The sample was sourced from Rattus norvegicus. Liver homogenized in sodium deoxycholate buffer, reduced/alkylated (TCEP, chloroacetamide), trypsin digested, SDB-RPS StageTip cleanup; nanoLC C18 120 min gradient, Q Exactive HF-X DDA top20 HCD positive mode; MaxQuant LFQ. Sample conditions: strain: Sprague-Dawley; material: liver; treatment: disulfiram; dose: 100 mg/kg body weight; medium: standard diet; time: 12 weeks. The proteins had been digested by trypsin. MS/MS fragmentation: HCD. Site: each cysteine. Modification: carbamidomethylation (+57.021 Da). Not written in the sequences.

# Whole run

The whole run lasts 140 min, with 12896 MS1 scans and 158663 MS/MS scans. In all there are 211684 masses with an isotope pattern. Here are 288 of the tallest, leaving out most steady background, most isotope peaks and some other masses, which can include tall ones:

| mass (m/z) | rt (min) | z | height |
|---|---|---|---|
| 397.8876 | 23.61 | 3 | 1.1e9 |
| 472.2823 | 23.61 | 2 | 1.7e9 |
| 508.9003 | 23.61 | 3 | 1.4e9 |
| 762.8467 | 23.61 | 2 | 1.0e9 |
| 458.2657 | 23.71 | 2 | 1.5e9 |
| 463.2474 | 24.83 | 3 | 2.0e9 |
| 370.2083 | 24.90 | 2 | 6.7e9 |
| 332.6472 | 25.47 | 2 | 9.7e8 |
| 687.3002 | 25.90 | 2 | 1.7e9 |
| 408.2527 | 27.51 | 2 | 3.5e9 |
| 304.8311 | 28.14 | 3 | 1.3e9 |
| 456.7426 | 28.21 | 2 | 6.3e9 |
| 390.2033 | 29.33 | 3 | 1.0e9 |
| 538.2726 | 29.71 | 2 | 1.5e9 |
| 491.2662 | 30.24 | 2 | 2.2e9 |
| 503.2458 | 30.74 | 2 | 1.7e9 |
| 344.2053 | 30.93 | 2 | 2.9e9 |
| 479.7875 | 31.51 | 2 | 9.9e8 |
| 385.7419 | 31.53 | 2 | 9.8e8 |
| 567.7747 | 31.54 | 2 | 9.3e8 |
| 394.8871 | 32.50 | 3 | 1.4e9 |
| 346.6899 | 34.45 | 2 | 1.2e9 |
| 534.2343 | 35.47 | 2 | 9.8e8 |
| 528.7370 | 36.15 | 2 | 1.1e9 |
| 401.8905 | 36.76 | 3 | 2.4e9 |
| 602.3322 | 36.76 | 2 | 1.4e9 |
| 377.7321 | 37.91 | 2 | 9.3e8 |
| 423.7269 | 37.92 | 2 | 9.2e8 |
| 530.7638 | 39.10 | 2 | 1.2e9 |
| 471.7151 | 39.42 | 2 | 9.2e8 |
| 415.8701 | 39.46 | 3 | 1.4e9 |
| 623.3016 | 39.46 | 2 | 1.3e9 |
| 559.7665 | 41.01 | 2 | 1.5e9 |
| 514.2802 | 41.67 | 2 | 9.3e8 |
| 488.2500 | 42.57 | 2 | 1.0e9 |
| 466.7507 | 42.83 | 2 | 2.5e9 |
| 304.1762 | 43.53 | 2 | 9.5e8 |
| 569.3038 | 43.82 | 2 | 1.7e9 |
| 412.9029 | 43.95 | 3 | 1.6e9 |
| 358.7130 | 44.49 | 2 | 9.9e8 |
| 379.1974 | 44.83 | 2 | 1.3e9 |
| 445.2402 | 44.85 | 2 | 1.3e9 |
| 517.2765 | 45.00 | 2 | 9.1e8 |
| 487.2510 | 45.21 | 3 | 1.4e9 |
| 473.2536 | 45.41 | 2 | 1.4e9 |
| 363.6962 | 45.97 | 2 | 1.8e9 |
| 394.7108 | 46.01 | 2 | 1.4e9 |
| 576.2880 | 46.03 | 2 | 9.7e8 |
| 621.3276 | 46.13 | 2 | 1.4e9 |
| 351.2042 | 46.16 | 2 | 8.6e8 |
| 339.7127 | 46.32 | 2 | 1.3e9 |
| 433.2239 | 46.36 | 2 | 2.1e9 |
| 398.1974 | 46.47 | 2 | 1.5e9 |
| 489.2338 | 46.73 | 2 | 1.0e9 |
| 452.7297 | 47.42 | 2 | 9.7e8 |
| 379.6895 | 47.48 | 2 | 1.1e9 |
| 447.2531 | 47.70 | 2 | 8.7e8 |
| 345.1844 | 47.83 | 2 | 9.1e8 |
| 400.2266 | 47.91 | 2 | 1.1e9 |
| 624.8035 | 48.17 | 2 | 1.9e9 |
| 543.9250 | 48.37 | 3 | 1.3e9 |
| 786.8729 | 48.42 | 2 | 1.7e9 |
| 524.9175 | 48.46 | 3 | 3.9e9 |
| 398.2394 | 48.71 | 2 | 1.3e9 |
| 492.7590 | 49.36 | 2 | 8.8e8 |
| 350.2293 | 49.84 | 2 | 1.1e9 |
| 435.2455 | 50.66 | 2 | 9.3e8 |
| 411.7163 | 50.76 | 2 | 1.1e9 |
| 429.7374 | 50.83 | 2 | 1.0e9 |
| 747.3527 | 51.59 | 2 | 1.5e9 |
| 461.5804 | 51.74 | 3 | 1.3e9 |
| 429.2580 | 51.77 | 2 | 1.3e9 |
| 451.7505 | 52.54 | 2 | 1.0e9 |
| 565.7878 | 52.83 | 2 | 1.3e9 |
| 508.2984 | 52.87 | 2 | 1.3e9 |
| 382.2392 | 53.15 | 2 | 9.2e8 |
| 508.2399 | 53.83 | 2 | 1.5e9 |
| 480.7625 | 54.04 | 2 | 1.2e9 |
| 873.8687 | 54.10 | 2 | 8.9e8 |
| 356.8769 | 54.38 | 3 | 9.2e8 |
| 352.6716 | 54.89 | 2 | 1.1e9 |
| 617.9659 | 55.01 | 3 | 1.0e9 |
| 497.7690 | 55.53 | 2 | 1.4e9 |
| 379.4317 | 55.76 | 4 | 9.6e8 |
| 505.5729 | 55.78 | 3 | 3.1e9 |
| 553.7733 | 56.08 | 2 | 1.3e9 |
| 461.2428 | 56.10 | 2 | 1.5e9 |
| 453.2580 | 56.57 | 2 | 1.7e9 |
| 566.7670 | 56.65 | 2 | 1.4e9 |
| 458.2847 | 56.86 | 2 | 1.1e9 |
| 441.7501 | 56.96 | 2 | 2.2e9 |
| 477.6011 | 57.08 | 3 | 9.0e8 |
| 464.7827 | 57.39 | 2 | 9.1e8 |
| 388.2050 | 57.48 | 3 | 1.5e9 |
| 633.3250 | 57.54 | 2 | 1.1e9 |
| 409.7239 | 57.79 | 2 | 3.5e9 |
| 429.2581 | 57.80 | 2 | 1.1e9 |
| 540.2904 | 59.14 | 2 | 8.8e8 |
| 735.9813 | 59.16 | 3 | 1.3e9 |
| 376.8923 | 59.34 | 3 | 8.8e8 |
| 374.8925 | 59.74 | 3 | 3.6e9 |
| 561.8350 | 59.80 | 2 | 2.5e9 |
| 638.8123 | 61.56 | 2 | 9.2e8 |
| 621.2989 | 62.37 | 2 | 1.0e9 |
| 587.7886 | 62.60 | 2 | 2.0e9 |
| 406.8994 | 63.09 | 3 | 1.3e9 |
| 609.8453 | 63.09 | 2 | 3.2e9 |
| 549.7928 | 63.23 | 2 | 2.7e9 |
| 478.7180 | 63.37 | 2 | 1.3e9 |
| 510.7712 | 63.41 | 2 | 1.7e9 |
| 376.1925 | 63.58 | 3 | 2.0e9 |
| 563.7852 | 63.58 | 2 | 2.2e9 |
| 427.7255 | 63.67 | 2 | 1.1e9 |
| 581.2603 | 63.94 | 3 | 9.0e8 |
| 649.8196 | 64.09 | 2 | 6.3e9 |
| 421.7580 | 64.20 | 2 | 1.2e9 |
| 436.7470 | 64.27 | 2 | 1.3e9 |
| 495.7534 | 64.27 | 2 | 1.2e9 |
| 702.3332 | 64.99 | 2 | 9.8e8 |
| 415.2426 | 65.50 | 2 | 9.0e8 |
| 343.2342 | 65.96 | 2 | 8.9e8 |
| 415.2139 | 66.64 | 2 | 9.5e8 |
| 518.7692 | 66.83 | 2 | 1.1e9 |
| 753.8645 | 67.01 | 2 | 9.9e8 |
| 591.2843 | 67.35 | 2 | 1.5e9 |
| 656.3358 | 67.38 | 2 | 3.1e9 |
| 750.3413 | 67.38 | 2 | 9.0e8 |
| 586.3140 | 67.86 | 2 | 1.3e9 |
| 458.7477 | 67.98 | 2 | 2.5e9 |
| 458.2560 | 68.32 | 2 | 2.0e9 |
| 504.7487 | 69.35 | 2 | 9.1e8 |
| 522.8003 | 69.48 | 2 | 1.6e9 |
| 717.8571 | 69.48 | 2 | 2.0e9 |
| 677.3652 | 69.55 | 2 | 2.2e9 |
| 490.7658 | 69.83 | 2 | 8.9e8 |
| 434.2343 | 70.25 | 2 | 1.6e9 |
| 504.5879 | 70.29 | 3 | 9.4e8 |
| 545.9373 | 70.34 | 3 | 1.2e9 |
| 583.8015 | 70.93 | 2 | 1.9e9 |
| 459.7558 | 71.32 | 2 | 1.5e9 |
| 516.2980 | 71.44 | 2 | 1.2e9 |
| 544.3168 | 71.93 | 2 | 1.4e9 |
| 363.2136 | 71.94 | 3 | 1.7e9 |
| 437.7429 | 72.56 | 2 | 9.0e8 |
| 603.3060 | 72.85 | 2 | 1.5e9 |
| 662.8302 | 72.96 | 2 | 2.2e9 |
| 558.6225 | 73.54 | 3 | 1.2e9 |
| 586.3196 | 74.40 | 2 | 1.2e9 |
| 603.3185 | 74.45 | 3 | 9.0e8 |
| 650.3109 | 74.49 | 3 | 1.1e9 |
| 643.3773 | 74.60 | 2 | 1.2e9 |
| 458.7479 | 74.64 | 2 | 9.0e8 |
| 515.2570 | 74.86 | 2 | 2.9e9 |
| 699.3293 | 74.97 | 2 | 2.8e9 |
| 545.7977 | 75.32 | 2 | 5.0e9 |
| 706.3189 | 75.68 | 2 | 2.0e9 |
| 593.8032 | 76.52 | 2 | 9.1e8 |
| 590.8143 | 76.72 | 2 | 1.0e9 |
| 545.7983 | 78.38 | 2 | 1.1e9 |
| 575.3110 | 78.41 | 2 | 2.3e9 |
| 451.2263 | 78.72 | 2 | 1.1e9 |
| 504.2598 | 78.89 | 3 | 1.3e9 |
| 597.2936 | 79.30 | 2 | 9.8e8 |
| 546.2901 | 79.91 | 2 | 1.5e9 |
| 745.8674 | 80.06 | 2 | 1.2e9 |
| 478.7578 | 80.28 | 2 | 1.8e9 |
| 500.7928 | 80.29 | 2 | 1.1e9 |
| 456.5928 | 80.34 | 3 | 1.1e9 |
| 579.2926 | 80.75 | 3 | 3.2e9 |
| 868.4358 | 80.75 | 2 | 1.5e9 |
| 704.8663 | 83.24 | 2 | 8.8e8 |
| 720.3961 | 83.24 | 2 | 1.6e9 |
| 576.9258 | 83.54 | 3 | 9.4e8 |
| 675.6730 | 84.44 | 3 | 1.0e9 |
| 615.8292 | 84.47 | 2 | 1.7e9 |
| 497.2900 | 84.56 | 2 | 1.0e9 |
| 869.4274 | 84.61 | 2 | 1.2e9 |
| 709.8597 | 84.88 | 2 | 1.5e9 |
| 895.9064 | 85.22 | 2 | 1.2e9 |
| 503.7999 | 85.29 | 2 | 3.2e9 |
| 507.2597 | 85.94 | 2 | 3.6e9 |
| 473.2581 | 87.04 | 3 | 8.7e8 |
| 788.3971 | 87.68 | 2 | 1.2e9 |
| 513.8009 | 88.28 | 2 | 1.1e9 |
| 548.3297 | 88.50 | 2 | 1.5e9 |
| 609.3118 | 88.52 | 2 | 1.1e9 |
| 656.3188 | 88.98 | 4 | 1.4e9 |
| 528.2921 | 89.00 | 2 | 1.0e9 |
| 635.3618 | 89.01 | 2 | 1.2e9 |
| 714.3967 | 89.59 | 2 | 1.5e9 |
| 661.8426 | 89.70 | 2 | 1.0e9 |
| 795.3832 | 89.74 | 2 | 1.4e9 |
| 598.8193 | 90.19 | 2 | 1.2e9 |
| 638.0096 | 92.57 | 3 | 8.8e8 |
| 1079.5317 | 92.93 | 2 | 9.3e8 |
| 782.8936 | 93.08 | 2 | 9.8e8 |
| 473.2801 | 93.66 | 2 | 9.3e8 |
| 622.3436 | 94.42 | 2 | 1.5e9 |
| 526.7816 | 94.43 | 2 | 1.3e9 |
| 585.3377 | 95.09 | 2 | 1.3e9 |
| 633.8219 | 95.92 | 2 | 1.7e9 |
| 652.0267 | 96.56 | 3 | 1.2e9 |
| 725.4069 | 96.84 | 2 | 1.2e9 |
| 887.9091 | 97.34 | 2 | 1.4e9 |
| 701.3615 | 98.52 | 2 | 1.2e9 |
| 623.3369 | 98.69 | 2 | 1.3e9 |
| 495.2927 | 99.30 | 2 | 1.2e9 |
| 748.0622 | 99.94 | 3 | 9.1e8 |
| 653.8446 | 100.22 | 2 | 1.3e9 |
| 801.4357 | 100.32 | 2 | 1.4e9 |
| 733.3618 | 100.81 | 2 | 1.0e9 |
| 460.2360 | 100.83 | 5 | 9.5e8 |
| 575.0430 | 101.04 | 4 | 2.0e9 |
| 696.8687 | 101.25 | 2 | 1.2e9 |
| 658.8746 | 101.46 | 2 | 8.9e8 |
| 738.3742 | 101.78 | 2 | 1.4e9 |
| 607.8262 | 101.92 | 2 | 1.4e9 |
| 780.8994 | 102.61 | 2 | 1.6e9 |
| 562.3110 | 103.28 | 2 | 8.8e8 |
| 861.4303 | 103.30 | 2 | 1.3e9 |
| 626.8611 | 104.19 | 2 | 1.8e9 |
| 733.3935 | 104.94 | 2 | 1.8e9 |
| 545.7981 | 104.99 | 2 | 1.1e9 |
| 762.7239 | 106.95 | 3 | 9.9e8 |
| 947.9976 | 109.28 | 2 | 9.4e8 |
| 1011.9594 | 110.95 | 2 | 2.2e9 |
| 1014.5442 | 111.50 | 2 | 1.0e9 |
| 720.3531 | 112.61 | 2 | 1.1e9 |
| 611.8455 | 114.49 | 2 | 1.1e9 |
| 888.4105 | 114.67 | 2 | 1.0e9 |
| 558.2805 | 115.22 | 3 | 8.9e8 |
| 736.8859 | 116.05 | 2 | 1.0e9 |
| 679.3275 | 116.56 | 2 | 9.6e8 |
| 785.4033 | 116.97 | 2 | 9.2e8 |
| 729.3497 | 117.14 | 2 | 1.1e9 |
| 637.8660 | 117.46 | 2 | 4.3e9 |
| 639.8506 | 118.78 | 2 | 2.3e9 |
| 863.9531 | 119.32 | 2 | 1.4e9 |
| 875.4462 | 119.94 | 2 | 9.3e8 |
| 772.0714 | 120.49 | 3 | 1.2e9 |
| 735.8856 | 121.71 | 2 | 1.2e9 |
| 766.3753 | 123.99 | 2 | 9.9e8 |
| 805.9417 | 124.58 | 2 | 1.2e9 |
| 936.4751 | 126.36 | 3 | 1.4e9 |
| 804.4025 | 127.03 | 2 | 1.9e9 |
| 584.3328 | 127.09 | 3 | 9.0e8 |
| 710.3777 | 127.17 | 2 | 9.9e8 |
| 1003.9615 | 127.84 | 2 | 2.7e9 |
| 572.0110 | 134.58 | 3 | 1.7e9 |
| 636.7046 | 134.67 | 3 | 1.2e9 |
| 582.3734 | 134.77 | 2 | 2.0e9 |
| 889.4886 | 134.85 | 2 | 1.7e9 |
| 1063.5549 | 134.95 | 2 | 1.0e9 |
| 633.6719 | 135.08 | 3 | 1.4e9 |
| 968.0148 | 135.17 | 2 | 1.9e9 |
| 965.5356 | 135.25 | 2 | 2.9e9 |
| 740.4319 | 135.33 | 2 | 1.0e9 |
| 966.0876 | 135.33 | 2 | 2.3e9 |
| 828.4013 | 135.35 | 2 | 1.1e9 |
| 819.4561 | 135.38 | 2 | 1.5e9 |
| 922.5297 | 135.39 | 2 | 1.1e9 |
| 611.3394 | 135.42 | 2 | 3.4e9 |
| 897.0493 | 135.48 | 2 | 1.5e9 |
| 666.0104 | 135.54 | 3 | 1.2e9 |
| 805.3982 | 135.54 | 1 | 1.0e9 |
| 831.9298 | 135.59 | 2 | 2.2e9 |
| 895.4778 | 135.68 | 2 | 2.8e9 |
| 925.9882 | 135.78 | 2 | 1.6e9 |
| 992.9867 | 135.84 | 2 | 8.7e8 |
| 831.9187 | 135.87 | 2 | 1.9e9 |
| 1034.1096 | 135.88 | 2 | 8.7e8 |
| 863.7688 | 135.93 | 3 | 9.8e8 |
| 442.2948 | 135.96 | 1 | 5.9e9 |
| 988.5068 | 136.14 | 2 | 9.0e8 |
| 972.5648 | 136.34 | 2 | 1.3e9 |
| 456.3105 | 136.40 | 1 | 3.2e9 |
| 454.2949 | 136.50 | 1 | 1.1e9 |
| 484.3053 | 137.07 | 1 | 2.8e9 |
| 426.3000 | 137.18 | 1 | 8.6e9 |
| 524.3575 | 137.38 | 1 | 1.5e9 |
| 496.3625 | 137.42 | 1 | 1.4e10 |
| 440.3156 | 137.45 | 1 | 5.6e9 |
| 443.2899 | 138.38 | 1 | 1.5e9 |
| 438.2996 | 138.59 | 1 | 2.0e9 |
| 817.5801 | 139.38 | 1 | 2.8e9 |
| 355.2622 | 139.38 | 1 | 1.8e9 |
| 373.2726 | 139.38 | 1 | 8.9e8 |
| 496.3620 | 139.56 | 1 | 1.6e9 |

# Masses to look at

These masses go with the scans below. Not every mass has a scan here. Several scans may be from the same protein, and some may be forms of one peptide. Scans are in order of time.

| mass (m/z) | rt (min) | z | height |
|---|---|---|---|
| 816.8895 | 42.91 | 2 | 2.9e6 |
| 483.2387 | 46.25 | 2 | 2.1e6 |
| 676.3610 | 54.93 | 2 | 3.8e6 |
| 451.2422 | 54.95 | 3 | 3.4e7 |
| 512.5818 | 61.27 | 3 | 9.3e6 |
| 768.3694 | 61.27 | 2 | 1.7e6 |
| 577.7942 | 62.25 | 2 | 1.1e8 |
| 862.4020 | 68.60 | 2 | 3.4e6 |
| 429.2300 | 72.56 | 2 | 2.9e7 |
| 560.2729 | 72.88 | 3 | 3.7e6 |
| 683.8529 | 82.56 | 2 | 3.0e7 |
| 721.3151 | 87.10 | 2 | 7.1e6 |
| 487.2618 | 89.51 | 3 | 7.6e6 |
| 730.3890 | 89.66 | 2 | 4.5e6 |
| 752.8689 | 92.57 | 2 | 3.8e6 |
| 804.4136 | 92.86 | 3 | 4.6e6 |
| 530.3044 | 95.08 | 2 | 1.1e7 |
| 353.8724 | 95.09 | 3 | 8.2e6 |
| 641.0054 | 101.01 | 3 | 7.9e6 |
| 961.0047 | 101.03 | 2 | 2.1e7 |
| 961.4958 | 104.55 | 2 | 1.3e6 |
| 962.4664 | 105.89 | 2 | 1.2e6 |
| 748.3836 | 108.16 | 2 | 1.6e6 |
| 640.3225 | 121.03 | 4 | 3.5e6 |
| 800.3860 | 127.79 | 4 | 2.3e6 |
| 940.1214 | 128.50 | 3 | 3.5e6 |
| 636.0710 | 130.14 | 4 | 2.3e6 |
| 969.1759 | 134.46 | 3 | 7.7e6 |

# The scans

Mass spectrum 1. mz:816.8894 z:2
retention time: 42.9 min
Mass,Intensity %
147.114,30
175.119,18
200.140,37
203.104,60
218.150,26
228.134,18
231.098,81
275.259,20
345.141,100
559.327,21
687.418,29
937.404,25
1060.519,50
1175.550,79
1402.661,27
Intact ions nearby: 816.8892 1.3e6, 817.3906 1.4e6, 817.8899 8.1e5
Interpretation: TENLDDEEKLNNAK
Estimated confidence: 99%
Source protein: Lymphocyte cytosolic protein 1 (Lcp1, F7FPB4)
Peak assignments: 147.114 (y1); 218.150 (y2); 559.327 (y5); 687.418 (y6); 1060.519 (y9); 1175.550 (y10); 1402.661 (y12); 231.098 (b2); 345.141 (b3); 200.140 (y2-H2O); 203.104 (a2); 228.134 (int(NL))

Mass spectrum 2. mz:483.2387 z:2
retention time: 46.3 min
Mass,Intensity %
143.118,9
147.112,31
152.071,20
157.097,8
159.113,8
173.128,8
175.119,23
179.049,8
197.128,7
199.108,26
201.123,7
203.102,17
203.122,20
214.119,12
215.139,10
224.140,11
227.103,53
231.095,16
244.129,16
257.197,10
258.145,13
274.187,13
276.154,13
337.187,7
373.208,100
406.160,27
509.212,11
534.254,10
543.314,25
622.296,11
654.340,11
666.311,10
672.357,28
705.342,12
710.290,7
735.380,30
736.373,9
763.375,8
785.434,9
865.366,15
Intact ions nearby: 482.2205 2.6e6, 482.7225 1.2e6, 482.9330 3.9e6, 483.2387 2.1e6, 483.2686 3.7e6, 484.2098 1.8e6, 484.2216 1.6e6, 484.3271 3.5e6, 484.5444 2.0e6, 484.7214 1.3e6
Interpretation: TELLSCSR
Estimated confidence: 80%
Source protein: Autophagy-related protein 16-1 (Atg16l1, A0A0G2K9U6), if the peptide is right
Peak assignments: 175.119 (y1); 509.212 (y4); 622.296 (y5); 735.380 (y6); 231.095 (b2); 203.102 (a2)

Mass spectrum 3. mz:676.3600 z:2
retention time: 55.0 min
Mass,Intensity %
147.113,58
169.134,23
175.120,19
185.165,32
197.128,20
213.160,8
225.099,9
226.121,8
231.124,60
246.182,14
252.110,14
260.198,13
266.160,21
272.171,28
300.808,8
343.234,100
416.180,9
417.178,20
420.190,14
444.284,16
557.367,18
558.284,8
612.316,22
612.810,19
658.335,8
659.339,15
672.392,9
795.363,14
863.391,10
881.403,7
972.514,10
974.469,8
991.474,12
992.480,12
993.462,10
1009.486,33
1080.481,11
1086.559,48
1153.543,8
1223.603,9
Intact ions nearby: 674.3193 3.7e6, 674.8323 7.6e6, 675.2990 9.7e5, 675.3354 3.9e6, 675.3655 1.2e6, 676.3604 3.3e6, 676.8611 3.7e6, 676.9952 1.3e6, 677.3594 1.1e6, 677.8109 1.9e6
Interpretation: KHNNWDLTPVK
Estimated confidence: 99%
Source protein: Serum paraoxonase/lactonase 3 (Pon3, Q68FP2)
Peak assignments: 147.113 (y1); 246.182 (y2); 343.234 (y3); 444.284 (y4); 557.367 (y5); 672.392 (y6); 972.514 (y8); 1086.559 (y9); 612.316 (y10++); 266.160 (b2); 795.363 (b6); 1009.486 (b8); 991.474 (b8-H2O); 169.134 (int(PV-CO)); 197.128 (int(PV)); 252.110 (int(HN)); 992.480 (b8-H2O iso1)

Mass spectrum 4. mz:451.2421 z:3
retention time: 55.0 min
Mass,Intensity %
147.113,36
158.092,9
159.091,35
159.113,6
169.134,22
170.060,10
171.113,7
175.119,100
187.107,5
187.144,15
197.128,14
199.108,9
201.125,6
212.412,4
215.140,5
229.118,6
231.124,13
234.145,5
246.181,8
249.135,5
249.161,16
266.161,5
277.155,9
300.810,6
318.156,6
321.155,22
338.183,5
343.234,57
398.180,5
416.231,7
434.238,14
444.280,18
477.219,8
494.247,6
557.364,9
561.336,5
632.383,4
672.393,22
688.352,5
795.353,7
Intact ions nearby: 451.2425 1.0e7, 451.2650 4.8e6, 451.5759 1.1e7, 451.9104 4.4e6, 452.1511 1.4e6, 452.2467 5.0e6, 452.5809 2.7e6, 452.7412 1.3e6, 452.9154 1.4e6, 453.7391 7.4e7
The same neutral mass as scan 3, at another charge and at about the same time. Recurring here: that scan's b2, b6, y1, y2, y3, y4, y5 and y6.
Interpretation: KHNNWDLTPVK
Estimated confidence: 99%
Source protein: Serum paraoxonase/lactonase 3 (Pon3, Q68FP2)
Peak assignments: 147.113 (y1); 246.181 (y2); 343.234 (y3); 444.280 (y4); 557.364 (y5); 672.393 (y6); 266.161 (b2); 494.247 (b4); 795.353 (b6); 398.180 (b6++); 249.135 (b2-NH3); 477.219 (b4-NH3); 159.091 (immonium W)

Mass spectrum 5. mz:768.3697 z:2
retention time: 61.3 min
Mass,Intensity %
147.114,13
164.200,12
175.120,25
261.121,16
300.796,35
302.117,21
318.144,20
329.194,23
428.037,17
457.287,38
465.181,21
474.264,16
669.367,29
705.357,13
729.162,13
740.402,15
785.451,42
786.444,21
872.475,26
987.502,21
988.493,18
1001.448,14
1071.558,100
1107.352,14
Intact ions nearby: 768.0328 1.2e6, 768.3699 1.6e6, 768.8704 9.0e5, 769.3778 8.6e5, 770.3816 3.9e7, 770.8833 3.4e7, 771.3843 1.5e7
Interpretation: YPGM[Oxidation]PSFAPDKPGR
Estimated confidence: 99%
Source protein: Serum paraoxonase/lactonase 3 (Pon3, Q68FP2)
Peak assignments: 175.120 (y1); 329.194 (y3); 457.287 (y4); 669.367 (y6); 740.402 (y7); 1071.558 (y10); 261.121 (b2); 318.144 (b3); 465.181 (b4); 302.117 (int(PGM[Oxidation]))

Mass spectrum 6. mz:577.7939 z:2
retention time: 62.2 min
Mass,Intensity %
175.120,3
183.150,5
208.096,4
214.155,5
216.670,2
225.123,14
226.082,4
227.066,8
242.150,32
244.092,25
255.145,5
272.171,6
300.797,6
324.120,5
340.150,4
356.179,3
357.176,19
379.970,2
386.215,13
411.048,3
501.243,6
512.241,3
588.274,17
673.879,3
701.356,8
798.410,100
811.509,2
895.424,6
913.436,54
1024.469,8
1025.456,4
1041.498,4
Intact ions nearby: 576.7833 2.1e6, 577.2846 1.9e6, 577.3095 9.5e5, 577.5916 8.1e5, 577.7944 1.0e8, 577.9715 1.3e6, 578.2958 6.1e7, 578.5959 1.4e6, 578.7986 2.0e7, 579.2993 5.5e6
Interpretation: IQDPLSDNPR
Estimated confidence: 99%
Source protein: Serum paraoxonase/lactonase 3 (Pon3, Q68FP2)
Peak assignments: 175.120 (y1); 272.171 (y2); 386.215 (y3); 501.243 (y4); 588.274 (y5); 701.356 (y6); 798.410 (y7); 913.436 (y8); 1041.498 (y9); 242.150 (b2); 357.176 (b3); 255.145 (y2-NH3); 895.424 (y8-H2O); 1024.469 (y9-NH3); 512.241 (y9-H2O++); 225.123 (b2-NH3); 340.150 (b3-NH3); 214.155 (a2); 244.092 (int(QD))

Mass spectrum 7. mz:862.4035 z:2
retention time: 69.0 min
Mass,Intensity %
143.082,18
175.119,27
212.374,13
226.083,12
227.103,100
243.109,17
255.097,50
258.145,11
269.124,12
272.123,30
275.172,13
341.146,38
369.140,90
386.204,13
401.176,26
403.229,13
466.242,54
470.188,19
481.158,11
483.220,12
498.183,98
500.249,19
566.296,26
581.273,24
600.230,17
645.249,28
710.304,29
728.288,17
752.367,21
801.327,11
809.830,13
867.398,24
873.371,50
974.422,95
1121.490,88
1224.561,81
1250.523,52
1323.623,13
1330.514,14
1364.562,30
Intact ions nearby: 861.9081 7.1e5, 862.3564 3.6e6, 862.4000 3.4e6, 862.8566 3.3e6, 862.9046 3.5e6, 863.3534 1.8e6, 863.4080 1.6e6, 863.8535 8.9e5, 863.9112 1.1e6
Interpretation: ASQNVGSNVDWYQQK
Estimated confidence: 99%
Source protein: RCG56561 (rCG_56561, A6IA53)
Peak assignments: 275.172 (y2); 403.229 (y3); 566.296 (y4); 752.367 (y5); 867.398 (y6); 1224.561 (y10); 1323.623 (y11); 401.176 (b4); 500.249 (b5); 258.145 (y2-NH3); 386.204 (y3-NH3); 269.124 (b3-H2O); 483.220 (b5-NH3)

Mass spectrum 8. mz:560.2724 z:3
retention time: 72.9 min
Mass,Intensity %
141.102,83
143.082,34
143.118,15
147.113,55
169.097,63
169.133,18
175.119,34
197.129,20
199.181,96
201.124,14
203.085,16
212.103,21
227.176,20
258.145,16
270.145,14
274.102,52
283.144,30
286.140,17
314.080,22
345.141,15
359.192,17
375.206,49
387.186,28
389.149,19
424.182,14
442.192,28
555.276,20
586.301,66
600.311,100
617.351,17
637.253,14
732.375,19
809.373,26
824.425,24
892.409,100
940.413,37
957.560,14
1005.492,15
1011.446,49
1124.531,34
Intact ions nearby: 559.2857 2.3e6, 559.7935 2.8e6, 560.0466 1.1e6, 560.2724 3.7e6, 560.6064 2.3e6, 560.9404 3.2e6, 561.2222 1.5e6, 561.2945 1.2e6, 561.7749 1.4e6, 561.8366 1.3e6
Interpretation: PATGDILAGCHPNPMK
Estimated confidence: 99%
Source protein: Serum paraoxonase/lactonase 3 (Pon3, Q68FP2)
Peak assignments: 147.113 (y1); 375.206 (y3); 586.301 (y5); 940.413 (y8); 1011.446 (y9); 1124.531 (y10); 169.097 (b2); 270.145 (b3); 442.192 (b5); 555.276 (b6); 424.182 (b5-H2O); 141.102 (a2); 274.102 (int(TGD)); 286.140 (int(GDI)); 345.141 (int(ATGD)); 387.186 (int(TGDI))

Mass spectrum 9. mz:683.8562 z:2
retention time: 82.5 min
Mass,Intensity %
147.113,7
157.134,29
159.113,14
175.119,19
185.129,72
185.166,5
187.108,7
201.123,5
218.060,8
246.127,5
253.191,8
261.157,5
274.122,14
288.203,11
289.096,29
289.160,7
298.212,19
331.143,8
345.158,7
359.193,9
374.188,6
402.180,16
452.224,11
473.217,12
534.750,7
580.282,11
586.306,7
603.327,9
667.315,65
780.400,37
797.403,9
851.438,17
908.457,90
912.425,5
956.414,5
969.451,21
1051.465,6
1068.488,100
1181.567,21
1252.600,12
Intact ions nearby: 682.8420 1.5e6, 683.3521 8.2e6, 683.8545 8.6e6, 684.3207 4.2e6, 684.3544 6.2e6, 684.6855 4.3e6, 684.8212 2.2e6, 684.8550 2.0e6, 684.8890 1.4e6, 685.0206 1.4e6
Interpretation: IAICGAISQYNR picked at isotope +1
Estimated confidence: 90%
Peak assignments: 175.119 (y1); 289.160 (y2); 452.224 (y3); 580.282 (y4); 667.315 (y5); 780.400 (y6); 851.438 (y7); 908.457 (y8); 1068.488 (y9); 534.750 (y9++); 1181.567 (y10); 1252.600 (y11); 185.129 (b2); 298.212 (b3); 586.306 (b6); 1051.465 (y9-NH3); 157.134 (a2); 201.123 (int(IS)); 218.060 (int(CG)); 246.127 (int(IC-CO)); 274.122 (int(IC)); 289.096 (int(CGA)); 331.143 (int(ICG)); 345.158 (int(AIC)); 402.180 (int(AICG))

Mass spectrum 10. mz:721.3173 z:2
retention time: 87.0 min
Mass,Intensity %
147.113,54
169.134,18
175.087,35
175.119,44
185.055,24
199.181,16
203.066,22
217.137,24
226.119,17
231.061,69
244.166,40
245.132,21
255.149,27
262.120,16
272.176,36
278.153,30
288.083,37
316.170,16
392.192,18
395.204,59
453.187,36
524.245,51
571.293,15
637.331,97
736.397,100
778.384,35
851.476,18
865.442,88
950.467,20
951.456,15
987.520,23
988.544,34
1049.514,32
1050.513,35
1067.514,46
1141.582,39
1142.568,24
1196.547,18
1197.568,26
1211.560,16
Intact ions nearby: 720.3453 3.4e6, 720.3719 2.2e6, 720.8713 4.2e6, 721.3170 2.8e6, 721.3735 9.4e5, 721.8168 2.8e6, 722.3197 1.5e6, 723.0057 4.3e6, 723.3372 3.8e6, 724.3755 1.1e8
Interpretation: none found

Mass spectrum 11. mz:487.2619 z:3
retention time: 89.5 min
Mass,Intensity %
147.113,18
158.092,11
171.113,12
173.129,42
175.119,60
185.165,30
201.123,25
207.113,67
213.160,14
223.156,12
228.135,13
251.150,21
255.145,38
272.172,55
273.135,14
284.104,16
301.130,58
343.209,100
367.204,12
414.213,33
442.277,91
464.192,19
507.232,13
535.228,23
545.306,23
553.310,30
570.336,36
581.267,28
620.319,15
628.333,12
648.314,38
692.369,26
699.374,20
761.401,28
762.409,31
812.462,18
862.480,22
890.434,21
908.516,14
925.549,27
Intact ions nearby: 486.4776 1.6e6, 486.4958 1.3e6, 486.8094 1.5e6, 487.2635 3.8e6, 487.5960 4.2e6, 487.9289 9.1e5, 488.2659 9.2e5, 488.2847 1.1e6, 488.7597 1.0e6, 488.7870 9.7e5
Interpretation: AYYHLLEQVAPR
Estimated confidence: 99%
Source protein: Lymphocyte cytosolic protein 1 (Lcp1, F7FPB4)
Peak assignments: 175.119 (y1); 272.172 (y2); 343.209 (y3); 442.277 (y4); 570.336 (y5); 699.374 (y6); 812.462 (y7); 925.549 (y8); 535.228 (b4); 648.314 (b5); 761.401 (b6); 890.434 (b7); 158.092 (y1-NH3); 255.145 (y2-NH3); 553.310 (y5-NH3); 908.516 (y8-NH3); 207.113 (a2); 507.232 (a4); 620.319 (a5); 171.113 (int(VA)); 223.156 (int(HL-CO)); 228.135 (int(QV)); 251.150 (int(HL)); 273.135 (int(YH-CO)); 301.130 (int(YH)); 414.213 (int(YHL)); 464.192 (int(YYH))

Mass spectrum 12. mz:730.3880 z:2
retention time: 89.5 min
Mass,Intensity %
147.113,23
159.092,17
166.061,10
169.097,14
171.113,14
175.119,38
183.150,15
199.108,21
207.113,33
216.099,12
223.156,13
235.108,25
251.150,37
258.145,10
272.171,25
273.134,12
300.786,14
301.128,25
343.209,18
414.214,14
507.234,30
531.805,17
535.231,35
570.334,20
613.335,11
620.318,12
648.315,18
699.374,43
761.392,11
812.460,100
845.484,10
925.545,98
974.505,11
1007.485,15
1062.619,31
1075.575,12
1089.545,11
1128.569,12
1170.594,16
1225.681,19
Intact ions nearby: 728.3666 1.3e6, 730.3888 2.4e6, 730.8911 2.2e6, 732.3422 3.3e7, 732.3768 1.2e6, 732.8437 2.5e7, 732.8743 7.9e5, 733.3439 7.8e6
The same neutral mass as scan 11, at another charge and at about the same time. The peaks in common include scan 11's b6, y1, y2, y3, y5, y6, y7 and y8.
Interpretation: AYYHLLEQVAPR
Estimated confidence: 99%
Source protein: Lymphocyte cytosolic protein 1 (Lcp1, F7FPB4)
Peak assignments: 175.119 (y1); 272.171 (y2); 343.209 (y3); 570.334 (y5); 699.374 (y6); 812.460 (y7); 925.545 (y8); 1062.619 (y9); 531.805 (y9++); 1225.681 (y10); 613.335 (y10++); 235.108 (b2); 535.231 (b4); 648.315 (b5); 761.392 (b6); 1170.594 (b10-H2O); 207.113 (a2); 507.234 (a4); 620.318 (a5); 169.097 (int(AP)); 171.113 (int(VA)); 223.156 (int(HL-CO)); 251.150 (int(HL)); 273.134 (int(YH-CO)); 301.128 (int(YH)); 414.214 (int(YHL))

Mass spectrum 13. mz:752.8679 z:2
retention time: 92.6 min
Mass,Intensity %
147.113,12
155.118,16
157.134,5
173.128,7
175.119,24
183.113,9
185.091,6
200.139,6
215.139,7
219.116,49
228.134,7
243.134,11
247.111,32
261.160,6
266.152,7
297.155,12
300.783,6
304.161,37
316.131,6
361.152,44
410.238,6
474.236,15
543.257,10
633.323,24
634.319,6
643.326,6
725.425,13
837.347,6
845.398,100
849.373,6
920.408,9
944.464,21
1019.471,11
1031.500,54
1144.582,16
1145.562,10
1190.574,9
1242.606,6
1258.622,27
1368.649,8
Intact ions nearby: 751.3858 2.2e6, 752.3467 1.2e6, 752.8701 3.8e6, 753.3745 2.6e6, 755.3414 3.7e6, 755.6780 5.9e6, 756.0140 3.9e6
Interpretation: M[Oxidation]VNLSVPDTIDER
Estimated confidence: 99%
Source protein: Lymphocyte cytosolic protein 1 (Lcp1, F7FPB4)
Peak assignments: 175.119 (y1); 304.161 (y2); 633.323 (y5); 845.398 (y7); 944.464 (y8); 1031.500 (y9); 1144.582 (y10); 1258.622 (y11); 247.111 (b2); 361.152 (b3); 474.236 (b4); 183.113 (b2-CH4SO); 297.155 (b3-CH4SO); 410.238 (b4-CH4SO); 543.257 (b5-H2O); 219.116 (a2); 200.139 (int(NL-CO)); 215.139 (int(TI)); 228.134 (int(NL))

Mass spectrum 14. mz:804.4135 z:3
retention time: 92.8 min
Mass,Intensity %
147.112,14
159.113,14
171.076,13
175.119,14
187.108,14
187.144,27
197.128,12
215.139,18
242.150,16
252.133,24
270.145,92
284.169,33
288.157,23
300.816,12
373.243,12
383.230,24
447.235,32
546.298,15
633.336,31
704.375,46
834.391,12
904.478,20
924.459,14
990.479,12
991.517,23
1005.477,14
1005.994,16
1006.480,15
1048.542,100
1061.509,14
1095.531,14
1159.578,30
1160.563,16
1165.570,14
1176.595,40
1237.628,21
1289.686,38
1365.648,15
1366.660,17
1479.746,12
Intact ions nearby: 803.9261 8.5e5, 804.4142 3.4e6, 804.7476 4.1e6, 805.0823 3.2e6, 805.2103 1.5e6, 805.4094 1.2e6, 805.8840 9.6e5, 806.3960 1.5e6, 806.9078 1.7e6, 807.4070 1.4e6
Interpretation: VSTLYSNNGSVLQGSTVASVYHK
Estimated confidence: 99%
Source protein: Serum paraoxonase/lactonase 3 (Pon3, Q68FP2)
Peak assignments: 147.112 (y1); 284.169 (y2); 447.235 (y3); 546.298 (y4); 633.336 (y5); 704.375 (y6); 904.478 (y8); 991.517 (y9); 1048.542 (y10); 1176.595 (y11); 1289.686 (y12); 924.459 (y18++); 1005.994 (y19++); 187.108 (b2); 288.157 (b3); 1159.578 (y11-NH3); 270.145 (b3-H2O); 383.230 (b4-H2O); 1005.477 (b10-H2O); 159.113 (a2); 187.144 (int(TL-CO)); 197.128 (int(TL-H2O)); 215.139 (int(TL)); 242.150 (int(LQ)); 1006.480 (b10-H2O iso1)

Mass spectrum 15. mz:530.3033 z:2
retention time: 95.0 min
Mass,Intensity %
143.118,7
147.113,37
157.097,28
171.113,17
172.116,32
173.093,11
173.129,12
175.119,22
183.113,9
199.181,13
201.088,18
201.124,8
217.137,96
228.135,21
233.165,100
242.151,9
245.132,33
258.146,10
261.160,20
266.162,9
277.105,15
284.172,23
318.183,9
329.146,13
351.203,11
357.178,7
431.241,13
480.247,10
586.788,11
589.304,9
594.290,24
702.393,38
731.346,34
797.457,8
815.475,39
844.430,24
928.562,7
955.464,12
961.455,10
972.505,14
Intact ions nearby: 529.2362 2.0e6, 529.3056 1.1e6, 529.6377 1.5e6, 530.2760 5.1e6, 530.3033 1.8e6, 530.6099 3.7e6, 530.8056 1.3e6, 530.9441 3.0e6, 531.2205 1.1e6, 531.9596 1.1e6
Interpretation: MLIGTIFHK
Estimated confidence: 99%
Source protein: Serum paraoxonase/lactonase 3 (Pon3, Q68FP2)
Peak assignments: 147.113 (y1); 284.172 (y2); 431.241 (y3); 702.393 (y6); 815.475 (y7); 928.562 (y8); 245.132 (b2); 266.162 (y2-H2O); 217.137 (a2)

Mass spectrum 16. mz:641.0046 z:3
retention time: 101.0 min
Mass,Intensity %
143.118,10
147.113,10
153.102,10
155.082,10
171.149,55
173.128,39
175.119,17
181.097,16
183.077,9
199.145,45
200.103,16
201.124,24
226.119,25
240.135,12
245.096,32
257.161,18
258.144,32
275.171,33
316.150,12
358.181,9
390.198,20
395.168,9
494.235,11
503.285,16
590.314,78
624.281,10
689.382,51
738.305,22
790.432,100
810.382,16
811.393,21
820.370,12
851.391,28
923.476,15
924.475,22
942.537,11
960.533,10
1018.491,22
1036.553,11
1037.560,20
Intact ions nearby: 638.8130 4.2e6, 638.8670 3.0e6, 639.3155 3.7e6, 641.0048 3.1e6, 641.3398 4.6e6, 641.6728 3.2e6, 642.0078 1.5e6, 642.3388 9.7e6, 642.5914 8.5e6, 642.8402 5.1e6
Interpretation: VVAQGFSSANGITVSLDQK
Estimated confidence: 99%
Source protein: Serum paraoxonase/lactonase 3 (Pon3, Q68FP2)
Peak assignments: 147.113 (y1); 275.171 (y2); 390.198 (y3); 503.285 (y4); 590.314 (y5); 689.382 (y6); 790.432 (y7); 960.533 (y9); 199.145 (b2); 1018.491 (b11); 257.161 (y2-H2O); 258.144 (y2-NH3); 171.149 (a2); 173.128 (int(TV-CO)); 200.103 (int(AQ)); 201.124 (int(TV)); 316.150 (int(SLD))

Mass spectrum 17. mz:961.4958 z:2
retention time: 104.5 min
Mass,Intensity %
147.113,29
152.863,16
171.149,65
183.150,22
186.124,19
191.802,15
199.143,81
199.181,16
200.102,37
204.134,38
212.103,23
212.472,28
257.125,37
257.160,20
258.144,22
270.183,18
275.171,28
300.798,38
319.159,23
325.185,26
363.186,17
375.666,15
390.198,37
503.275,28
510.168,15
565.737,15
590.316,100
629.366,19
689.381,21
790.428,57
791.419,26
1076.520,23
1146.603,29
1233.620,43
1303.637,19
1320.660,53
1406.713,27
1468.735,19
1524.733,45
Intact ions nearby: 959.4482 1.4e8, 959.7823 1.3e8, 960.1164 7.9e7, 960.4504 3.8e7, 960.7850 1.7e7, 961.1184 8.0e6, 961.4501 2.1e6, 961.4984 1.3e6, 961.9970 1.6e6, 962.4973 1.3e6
Compared with scan 16, this peptide measures about 0.99 Da heavier. Shared peaks include that scan's b2, y1, y2, y3, y4, y5, y6 and y7.
Interpretation: VVAQGFSSAN[Deamidated]GITVSLDQK
Estimated confidence: 90%
Source protein: Serum paraoxonase/lactonase 3 (Pon3, Q68FP2)
Peak assignments: 147.113 (y1); 275.171 (y2); 390.198 (y3); 503.275 (y4); 590.316 (y5); 689.381 (y6); 790.428 (y7); 1146.603 (y11); 1320.660 (y13); 1524.733 (y15); 199.143 (b2); 270.183 (b3); 1233.620 (b13); 257.160 (y2-H2O); 258.144 (y2-NH3); 1303.637 (y13-NH3); 171.149 (a2); 200.102 (int(AQ)); 257.125 (int(AQG))

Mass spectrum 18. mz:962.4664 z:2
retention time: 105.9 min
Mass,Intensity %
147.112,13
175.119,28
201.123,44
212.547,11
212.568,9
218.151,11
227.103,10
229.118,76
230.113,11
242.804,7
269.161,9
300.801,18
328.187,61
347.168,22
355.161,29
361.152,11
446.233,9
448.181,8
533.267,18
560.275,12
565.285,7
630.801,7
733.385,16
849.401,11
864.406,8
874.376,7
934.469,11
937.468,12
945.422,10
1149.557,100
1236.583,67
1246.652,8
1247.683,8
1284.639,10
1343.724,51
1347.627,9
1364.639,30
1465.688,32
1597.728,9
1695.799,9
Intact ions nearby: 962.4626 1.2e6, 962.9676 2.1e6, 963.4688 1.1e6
Interpretation: DIVMTQSPTSMSISVGDR
Estimated confidence: 99%
Source protein: RCG56561 (rCG_56561, A6IA53)
Peak assignments: 175.119 (y1); 347.168 (y3); 446.233 (y4); 533.267 (y5); 733.385 (y7); 1149.557 (y11); 1236.583 (y12); 1364.639 (y13); 1465.688 (y14); 1695.799 (y16); 229.118 (b2); 328.187 (b3); 560.275 (b5); 1347.627 (y13-NH3); 201.123 (a2); 230.113 (int(TQ)); 361.152 (int(MTQ))

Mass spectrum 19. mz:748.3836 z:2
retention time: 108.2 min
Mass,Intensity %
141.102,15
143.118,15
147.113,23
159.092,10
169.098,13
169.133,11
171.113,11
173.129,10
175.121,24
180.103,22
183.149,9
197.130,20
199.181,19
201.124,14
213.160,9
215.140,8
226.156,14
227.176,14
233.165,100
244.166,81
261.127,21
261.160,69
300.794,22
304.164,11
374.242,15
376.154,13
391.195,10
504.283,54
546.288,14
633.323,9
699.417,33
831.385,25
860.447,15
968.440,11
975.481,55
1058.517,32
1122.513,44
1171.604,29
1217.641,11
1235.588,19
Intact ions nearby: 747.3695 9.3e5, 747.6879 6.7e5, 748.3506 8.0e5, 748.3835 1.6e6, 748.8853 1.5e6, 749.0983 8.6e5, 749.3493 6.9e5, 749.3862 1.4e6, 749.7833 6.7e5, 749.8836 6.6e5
Interpretation: IFLM[Oxidation]DLNEPYPK
Estimated confidence: 90%
Source protein: Serum paraoxonase/lactonase 3 (Pon3, Q68FP2)
Peak assignments: 147.113 (y1); 244.166 (y2); 504.283 (y4); 633.323 (y5); 860.447 (y7); 975.481 (y8); 1122.513 (y9); 1235.588 (y10); 261.160 (b2); 374.242 (b3); 226.156 (y2-H2O); 1058.517 (y9-CH4SO); 1171.604 (y10-CH4SO); 233.165 (a2); 261.127 (int(LM[Oxidation])); 376.154 (int(LM[Oxidation]D))

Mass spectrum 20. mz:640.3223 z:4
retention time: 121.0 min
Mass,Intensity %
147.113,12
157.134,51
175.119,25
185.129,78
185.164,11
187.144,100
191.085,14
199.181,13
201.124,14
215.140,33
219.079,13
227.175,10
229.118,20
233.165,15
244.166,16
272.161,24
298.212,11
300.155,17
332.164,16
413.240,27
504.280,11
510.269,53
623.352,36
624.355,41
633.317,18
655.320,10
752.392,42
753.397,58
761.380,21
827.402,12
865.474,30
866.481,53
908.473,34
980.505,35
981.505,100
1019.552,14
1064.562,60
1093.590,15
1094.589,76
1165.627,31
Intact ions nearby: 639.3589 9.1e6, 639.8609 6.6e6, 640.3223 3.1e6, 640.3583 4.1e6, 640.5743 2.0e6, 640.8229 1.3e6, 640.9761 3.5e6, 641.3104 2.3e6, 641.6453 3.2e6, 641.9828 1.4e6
Interpretation: M[Oxidation]ALLVQELLHHQWDTADDIHR picked at isotope +1
Estimated confidence: 70%
Source protein: Steroid receptor RNA activator 1 (Sra1, Q6QGW5), if the peptide is right
Peak assignments: 175.119 (y1); 655.320 (y5); 827.402 (y7); 219.079 (b2); 332.164 (b3); 191.085 (a2)

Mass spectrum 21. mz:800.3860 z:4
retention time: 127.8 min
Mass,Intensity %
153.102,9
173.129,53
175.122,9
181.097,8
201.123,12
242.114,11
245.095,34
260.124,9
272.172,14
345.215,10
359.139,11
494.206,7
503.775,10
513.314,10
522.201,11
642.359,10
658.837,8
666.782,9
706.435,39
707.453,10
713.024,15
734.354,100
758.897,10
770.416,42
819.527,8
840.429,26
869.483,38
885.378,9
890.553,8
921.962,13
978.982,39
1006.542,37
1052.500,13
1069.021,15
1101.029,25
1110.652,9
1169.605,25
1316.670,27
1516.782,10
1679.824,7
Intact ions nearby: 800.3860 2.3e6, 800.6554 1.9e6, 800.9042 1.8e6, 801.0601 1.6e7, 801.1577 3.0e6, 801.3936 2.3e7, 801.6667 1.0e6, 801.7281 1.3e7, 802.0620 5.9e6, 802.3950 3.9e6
Interpretation: no peptide assigned
A peptide near this m/z would explain some peaks: SLPM[Oxidation]NYYTVFYHVQEQLPR, charge 3, m/z 801.06; its peaks: 201.123 (b2); 272.172 (y2); 513.314 (y4); 642.359 (y5); 770.416 (y6); 869.483 (y7); 885.378 (b7); 1006.542 (y8); 1169.605 (y9); 1316.670 (y10); 1516.782 (y12)

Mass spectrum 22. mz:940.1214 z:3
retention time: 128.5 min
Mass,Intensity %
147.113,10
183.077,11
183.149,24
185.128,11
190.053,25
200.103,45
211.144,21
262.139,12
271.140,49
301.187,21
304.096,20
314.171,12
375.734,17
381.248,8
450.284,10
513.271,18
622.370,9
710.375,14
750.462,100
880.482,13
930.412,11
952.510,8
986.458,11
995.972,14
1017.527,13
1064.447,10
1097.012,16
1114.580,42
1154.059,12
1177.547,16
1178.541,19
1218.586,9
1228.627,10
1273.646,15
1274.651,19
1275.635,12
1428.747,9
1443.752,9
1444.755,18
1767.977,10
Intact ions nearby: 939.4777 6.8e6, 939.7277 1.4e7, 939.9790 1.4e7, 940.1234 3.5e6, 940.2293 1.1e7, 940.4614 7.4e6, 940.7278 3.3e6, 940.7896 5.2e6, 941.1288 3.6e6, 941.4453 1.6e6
Interpretation: AQALEISDGFDQDSLNPHGISTFIDK
Estimated confidence: 99%
Source protein: Serum paraoxonase/lactonase 3 (Pon3, Q68FP2)
Peak assignments: 147.113 (y1); 262.139 (y2); 710.375 (y6); 880.482 (y8); 1017.527 (y9); 1114.580 (y10); 1228.627 (y11); 1428.747 (y13); 995.972 (y18++); 1097.012 (y20++); 200.103 (b2); 271.140 (b3); 513.271 (b5); 183.077 (b2-NH3); 314.171 (int(ALE))

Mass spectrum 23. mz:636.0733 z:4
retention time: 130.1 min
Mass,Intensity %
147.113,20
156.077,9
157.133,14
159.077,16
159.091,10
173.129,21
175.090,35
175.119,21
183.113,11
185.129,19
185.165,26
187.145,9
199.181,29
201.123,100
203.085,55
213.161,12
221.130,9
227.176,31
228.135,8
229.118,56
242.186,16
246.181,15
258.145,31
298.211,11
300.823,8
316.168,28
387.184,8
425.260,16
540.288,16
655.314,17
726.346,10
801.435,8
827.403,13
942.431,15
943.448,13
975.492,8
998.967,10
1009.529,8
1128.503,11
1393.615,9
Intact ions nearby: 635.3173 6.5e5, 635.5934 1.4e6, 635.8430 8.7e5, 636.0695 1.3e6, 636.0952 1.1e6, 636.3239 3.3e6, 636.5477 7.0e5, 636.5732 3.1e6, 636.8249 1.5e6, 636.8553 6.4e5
Interpretation: MALLVQELLHHQWDTADDIHR
Estimated confidence: 99%
Source protein: Steroid receptor RNA activator 1 (Sra1, Q6QGW5)
Peak assignments: 175.119 (y1); 425.260 (y3); 540.288 (y4); 655.314 (y5); 726.346 (y6); 827.403 (y7); 942.431 (y8); 1128.503 (y9); 1393.615 (y11); 943.448 (y15++); 203.085 (b2); 316.168 (b3); 998.967 (y16-NH3++); 175.090 (a2); 298.211 (int(ALL)); 159.091 (immonium W)

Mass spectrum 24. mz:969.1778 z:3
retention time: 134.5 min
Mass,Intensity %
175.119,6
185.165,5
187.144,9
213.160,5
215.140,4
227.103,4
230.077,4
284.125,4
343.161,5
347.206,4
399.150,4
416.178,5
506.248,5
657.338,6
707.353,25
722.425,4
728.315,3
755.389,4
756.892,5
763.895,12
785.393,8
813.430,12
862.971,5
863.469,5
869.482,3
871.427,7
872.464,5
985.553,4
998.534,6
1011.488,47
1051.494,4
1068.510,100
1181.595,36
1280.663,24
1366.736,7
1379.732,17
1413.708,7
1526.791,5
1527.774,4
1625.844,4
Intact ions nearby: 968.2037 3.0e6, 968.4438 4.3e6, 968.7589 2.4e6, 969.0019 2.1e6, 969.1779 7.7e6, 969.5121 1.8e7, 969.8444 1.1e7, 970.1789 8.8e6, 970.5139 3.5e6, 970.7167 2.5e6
Interpretation: TIKHELFESVNDIVVLGPEQFYATR
Estimated confidence: 99%
Source protein: Serum paraoxonase/lactonase 3 (Pon3, Q68FP2)
Peak assignments: 175.119 (y1); 347.206 (y3); 657.338 (y5); 785.393 (y6); 1011.488 (y8); 506.248 (y8++); 1068.510 (y9); 1181.595 (y10); 1280.663 (y11); 1379.732 (y12); 215.140 (b2); 722.425 (b6); 869.482 (b7); 998.534 (b8); 1413.708 (b12); 707.353 (b12++); 1526.791 (b13); 763.895 (b13++); 1625.844 (b14); 813.430 (b14++); 862.971 (b15++); 1051.494 (y9-NH3); 755.389 (b13-NH3++); 187.144 (a2); 185.165 (int(IV-CO)); 213.160 (int(IV)); 227.103 (int(PE)); 230.077 (int(ND)); 284.125 (int(GPE)); 343.161 (int(NDI)); 416.178 (int(SVND)); 863.469 (b15++ iso1)

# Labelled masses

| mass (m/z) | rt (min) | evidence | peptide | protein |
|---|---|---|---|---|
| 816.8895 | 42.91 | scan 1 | TENLDDEEKLNNAK | Lcp1 |
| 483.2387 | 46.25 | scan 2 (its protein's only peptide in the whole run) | TELLSCSR (uncertain) | Atg16l1, if the peptide is right (rests on one peptide) |
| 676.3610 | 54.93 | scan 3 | KHNNWDLTPVK | Pon3 |
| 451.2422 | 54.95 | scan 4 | KHNNWDLTPVK | Pon3 |
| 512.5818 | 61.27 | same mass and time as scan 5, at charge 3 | YPGM[Oxidation]PSFAPDKPGR | Pon3 |
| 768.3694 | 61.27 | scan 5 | YPGM[Oxidation]PSFAPDKPGR | Pon3 |
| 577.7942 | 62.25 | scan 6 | IQDPLSDNPR | Pon3 |
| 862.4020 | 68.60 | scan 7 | ASQNVGSNVDWYQQK | RCG56561 (A6IA53) |
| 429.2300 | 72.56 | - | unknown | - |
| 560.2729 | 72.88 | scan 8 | PATGDILAGCHPNPMK | Pon3 |
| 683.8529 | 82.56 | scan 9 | IAICGAISQYNR picked at isotope +1 | - |
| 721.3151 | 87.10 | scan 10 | unknown | - |
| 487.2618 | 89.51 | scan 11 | AYYHLLEQVAPR | Lcp1 |
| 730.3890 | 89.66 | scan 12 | AYYHLLEQVAPR | Lcp1 |
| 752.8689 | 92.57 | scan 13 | M[Oxidation]VNLSVPDTIDER | Lcp1 |
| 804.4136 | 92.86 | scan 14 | VSTLYSNNGSVLQGSTVASVYHK | Pon3 |
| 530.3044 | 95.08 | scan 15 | MLIGTIFHK | Pon3 |
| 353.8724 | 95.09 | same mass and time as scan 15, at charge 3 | MLIGTIFHK | Pon3 |
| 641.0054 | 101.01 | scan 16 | VVAQGFSSANGITVSLDQK | Pon3 |
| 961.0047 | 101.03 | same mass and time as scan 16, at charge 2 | VVAQGFSSANGITVSLDQK | Pon3 |
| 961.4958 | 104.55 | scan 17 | VVAQGFSSAN[Deamidated]GITVSLDQK | Pon3 |
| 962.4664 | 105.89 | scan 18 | DIVMTQSPTSMSISVGDR | RCG56561 (A6IA53) |
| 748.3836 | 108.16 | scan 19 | IFLM[Oxidation]DLNEPYPK | Pon3 |
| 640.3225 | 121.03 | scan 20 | M[Oxidation]ALLVQELLHHQWDTADDIHR picked at isotope +1 (uncertain) | Sra1, if the peptide is right |
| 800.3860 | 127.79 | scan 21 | unknown | - |
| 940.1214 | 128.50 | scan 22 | AQALEISDGFDQDSLNPHGISTFIDK | Pon3 |
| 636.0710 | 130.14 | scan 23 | MALLVQELLHHQWDTADDIHR | Sra1 |
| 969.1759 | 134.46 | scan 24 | TIKHELFESVNDIVVLGPEQFYATR | Pon3 |

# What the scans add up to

- Scans 1, 11, 12 and 13: 3 peptides of Lymphocyte cytosolic protein 1 (Lcp1, F7FPB4). These scans cover residues 184-196, 316-327 and 589-602 of its 645 residues.
- Scans 3, 4, 5, 6, 8, 14, 15, 16, 17, 19, 22 and 24: 10 peptides of Serum paraoxonase/lactonase 3 (Pon3, Q68FP2). These scans cover residues 71-122, 157-181, 214-232, 249-259, 274-289, 306-338 and 340-348 of its 354 residues.
- Scans 7 and 18: 2 peptides of RCG56561 (rCG_56561, A6IA53). These scans cover residues 21-38 and 45-59 of its 115 residues.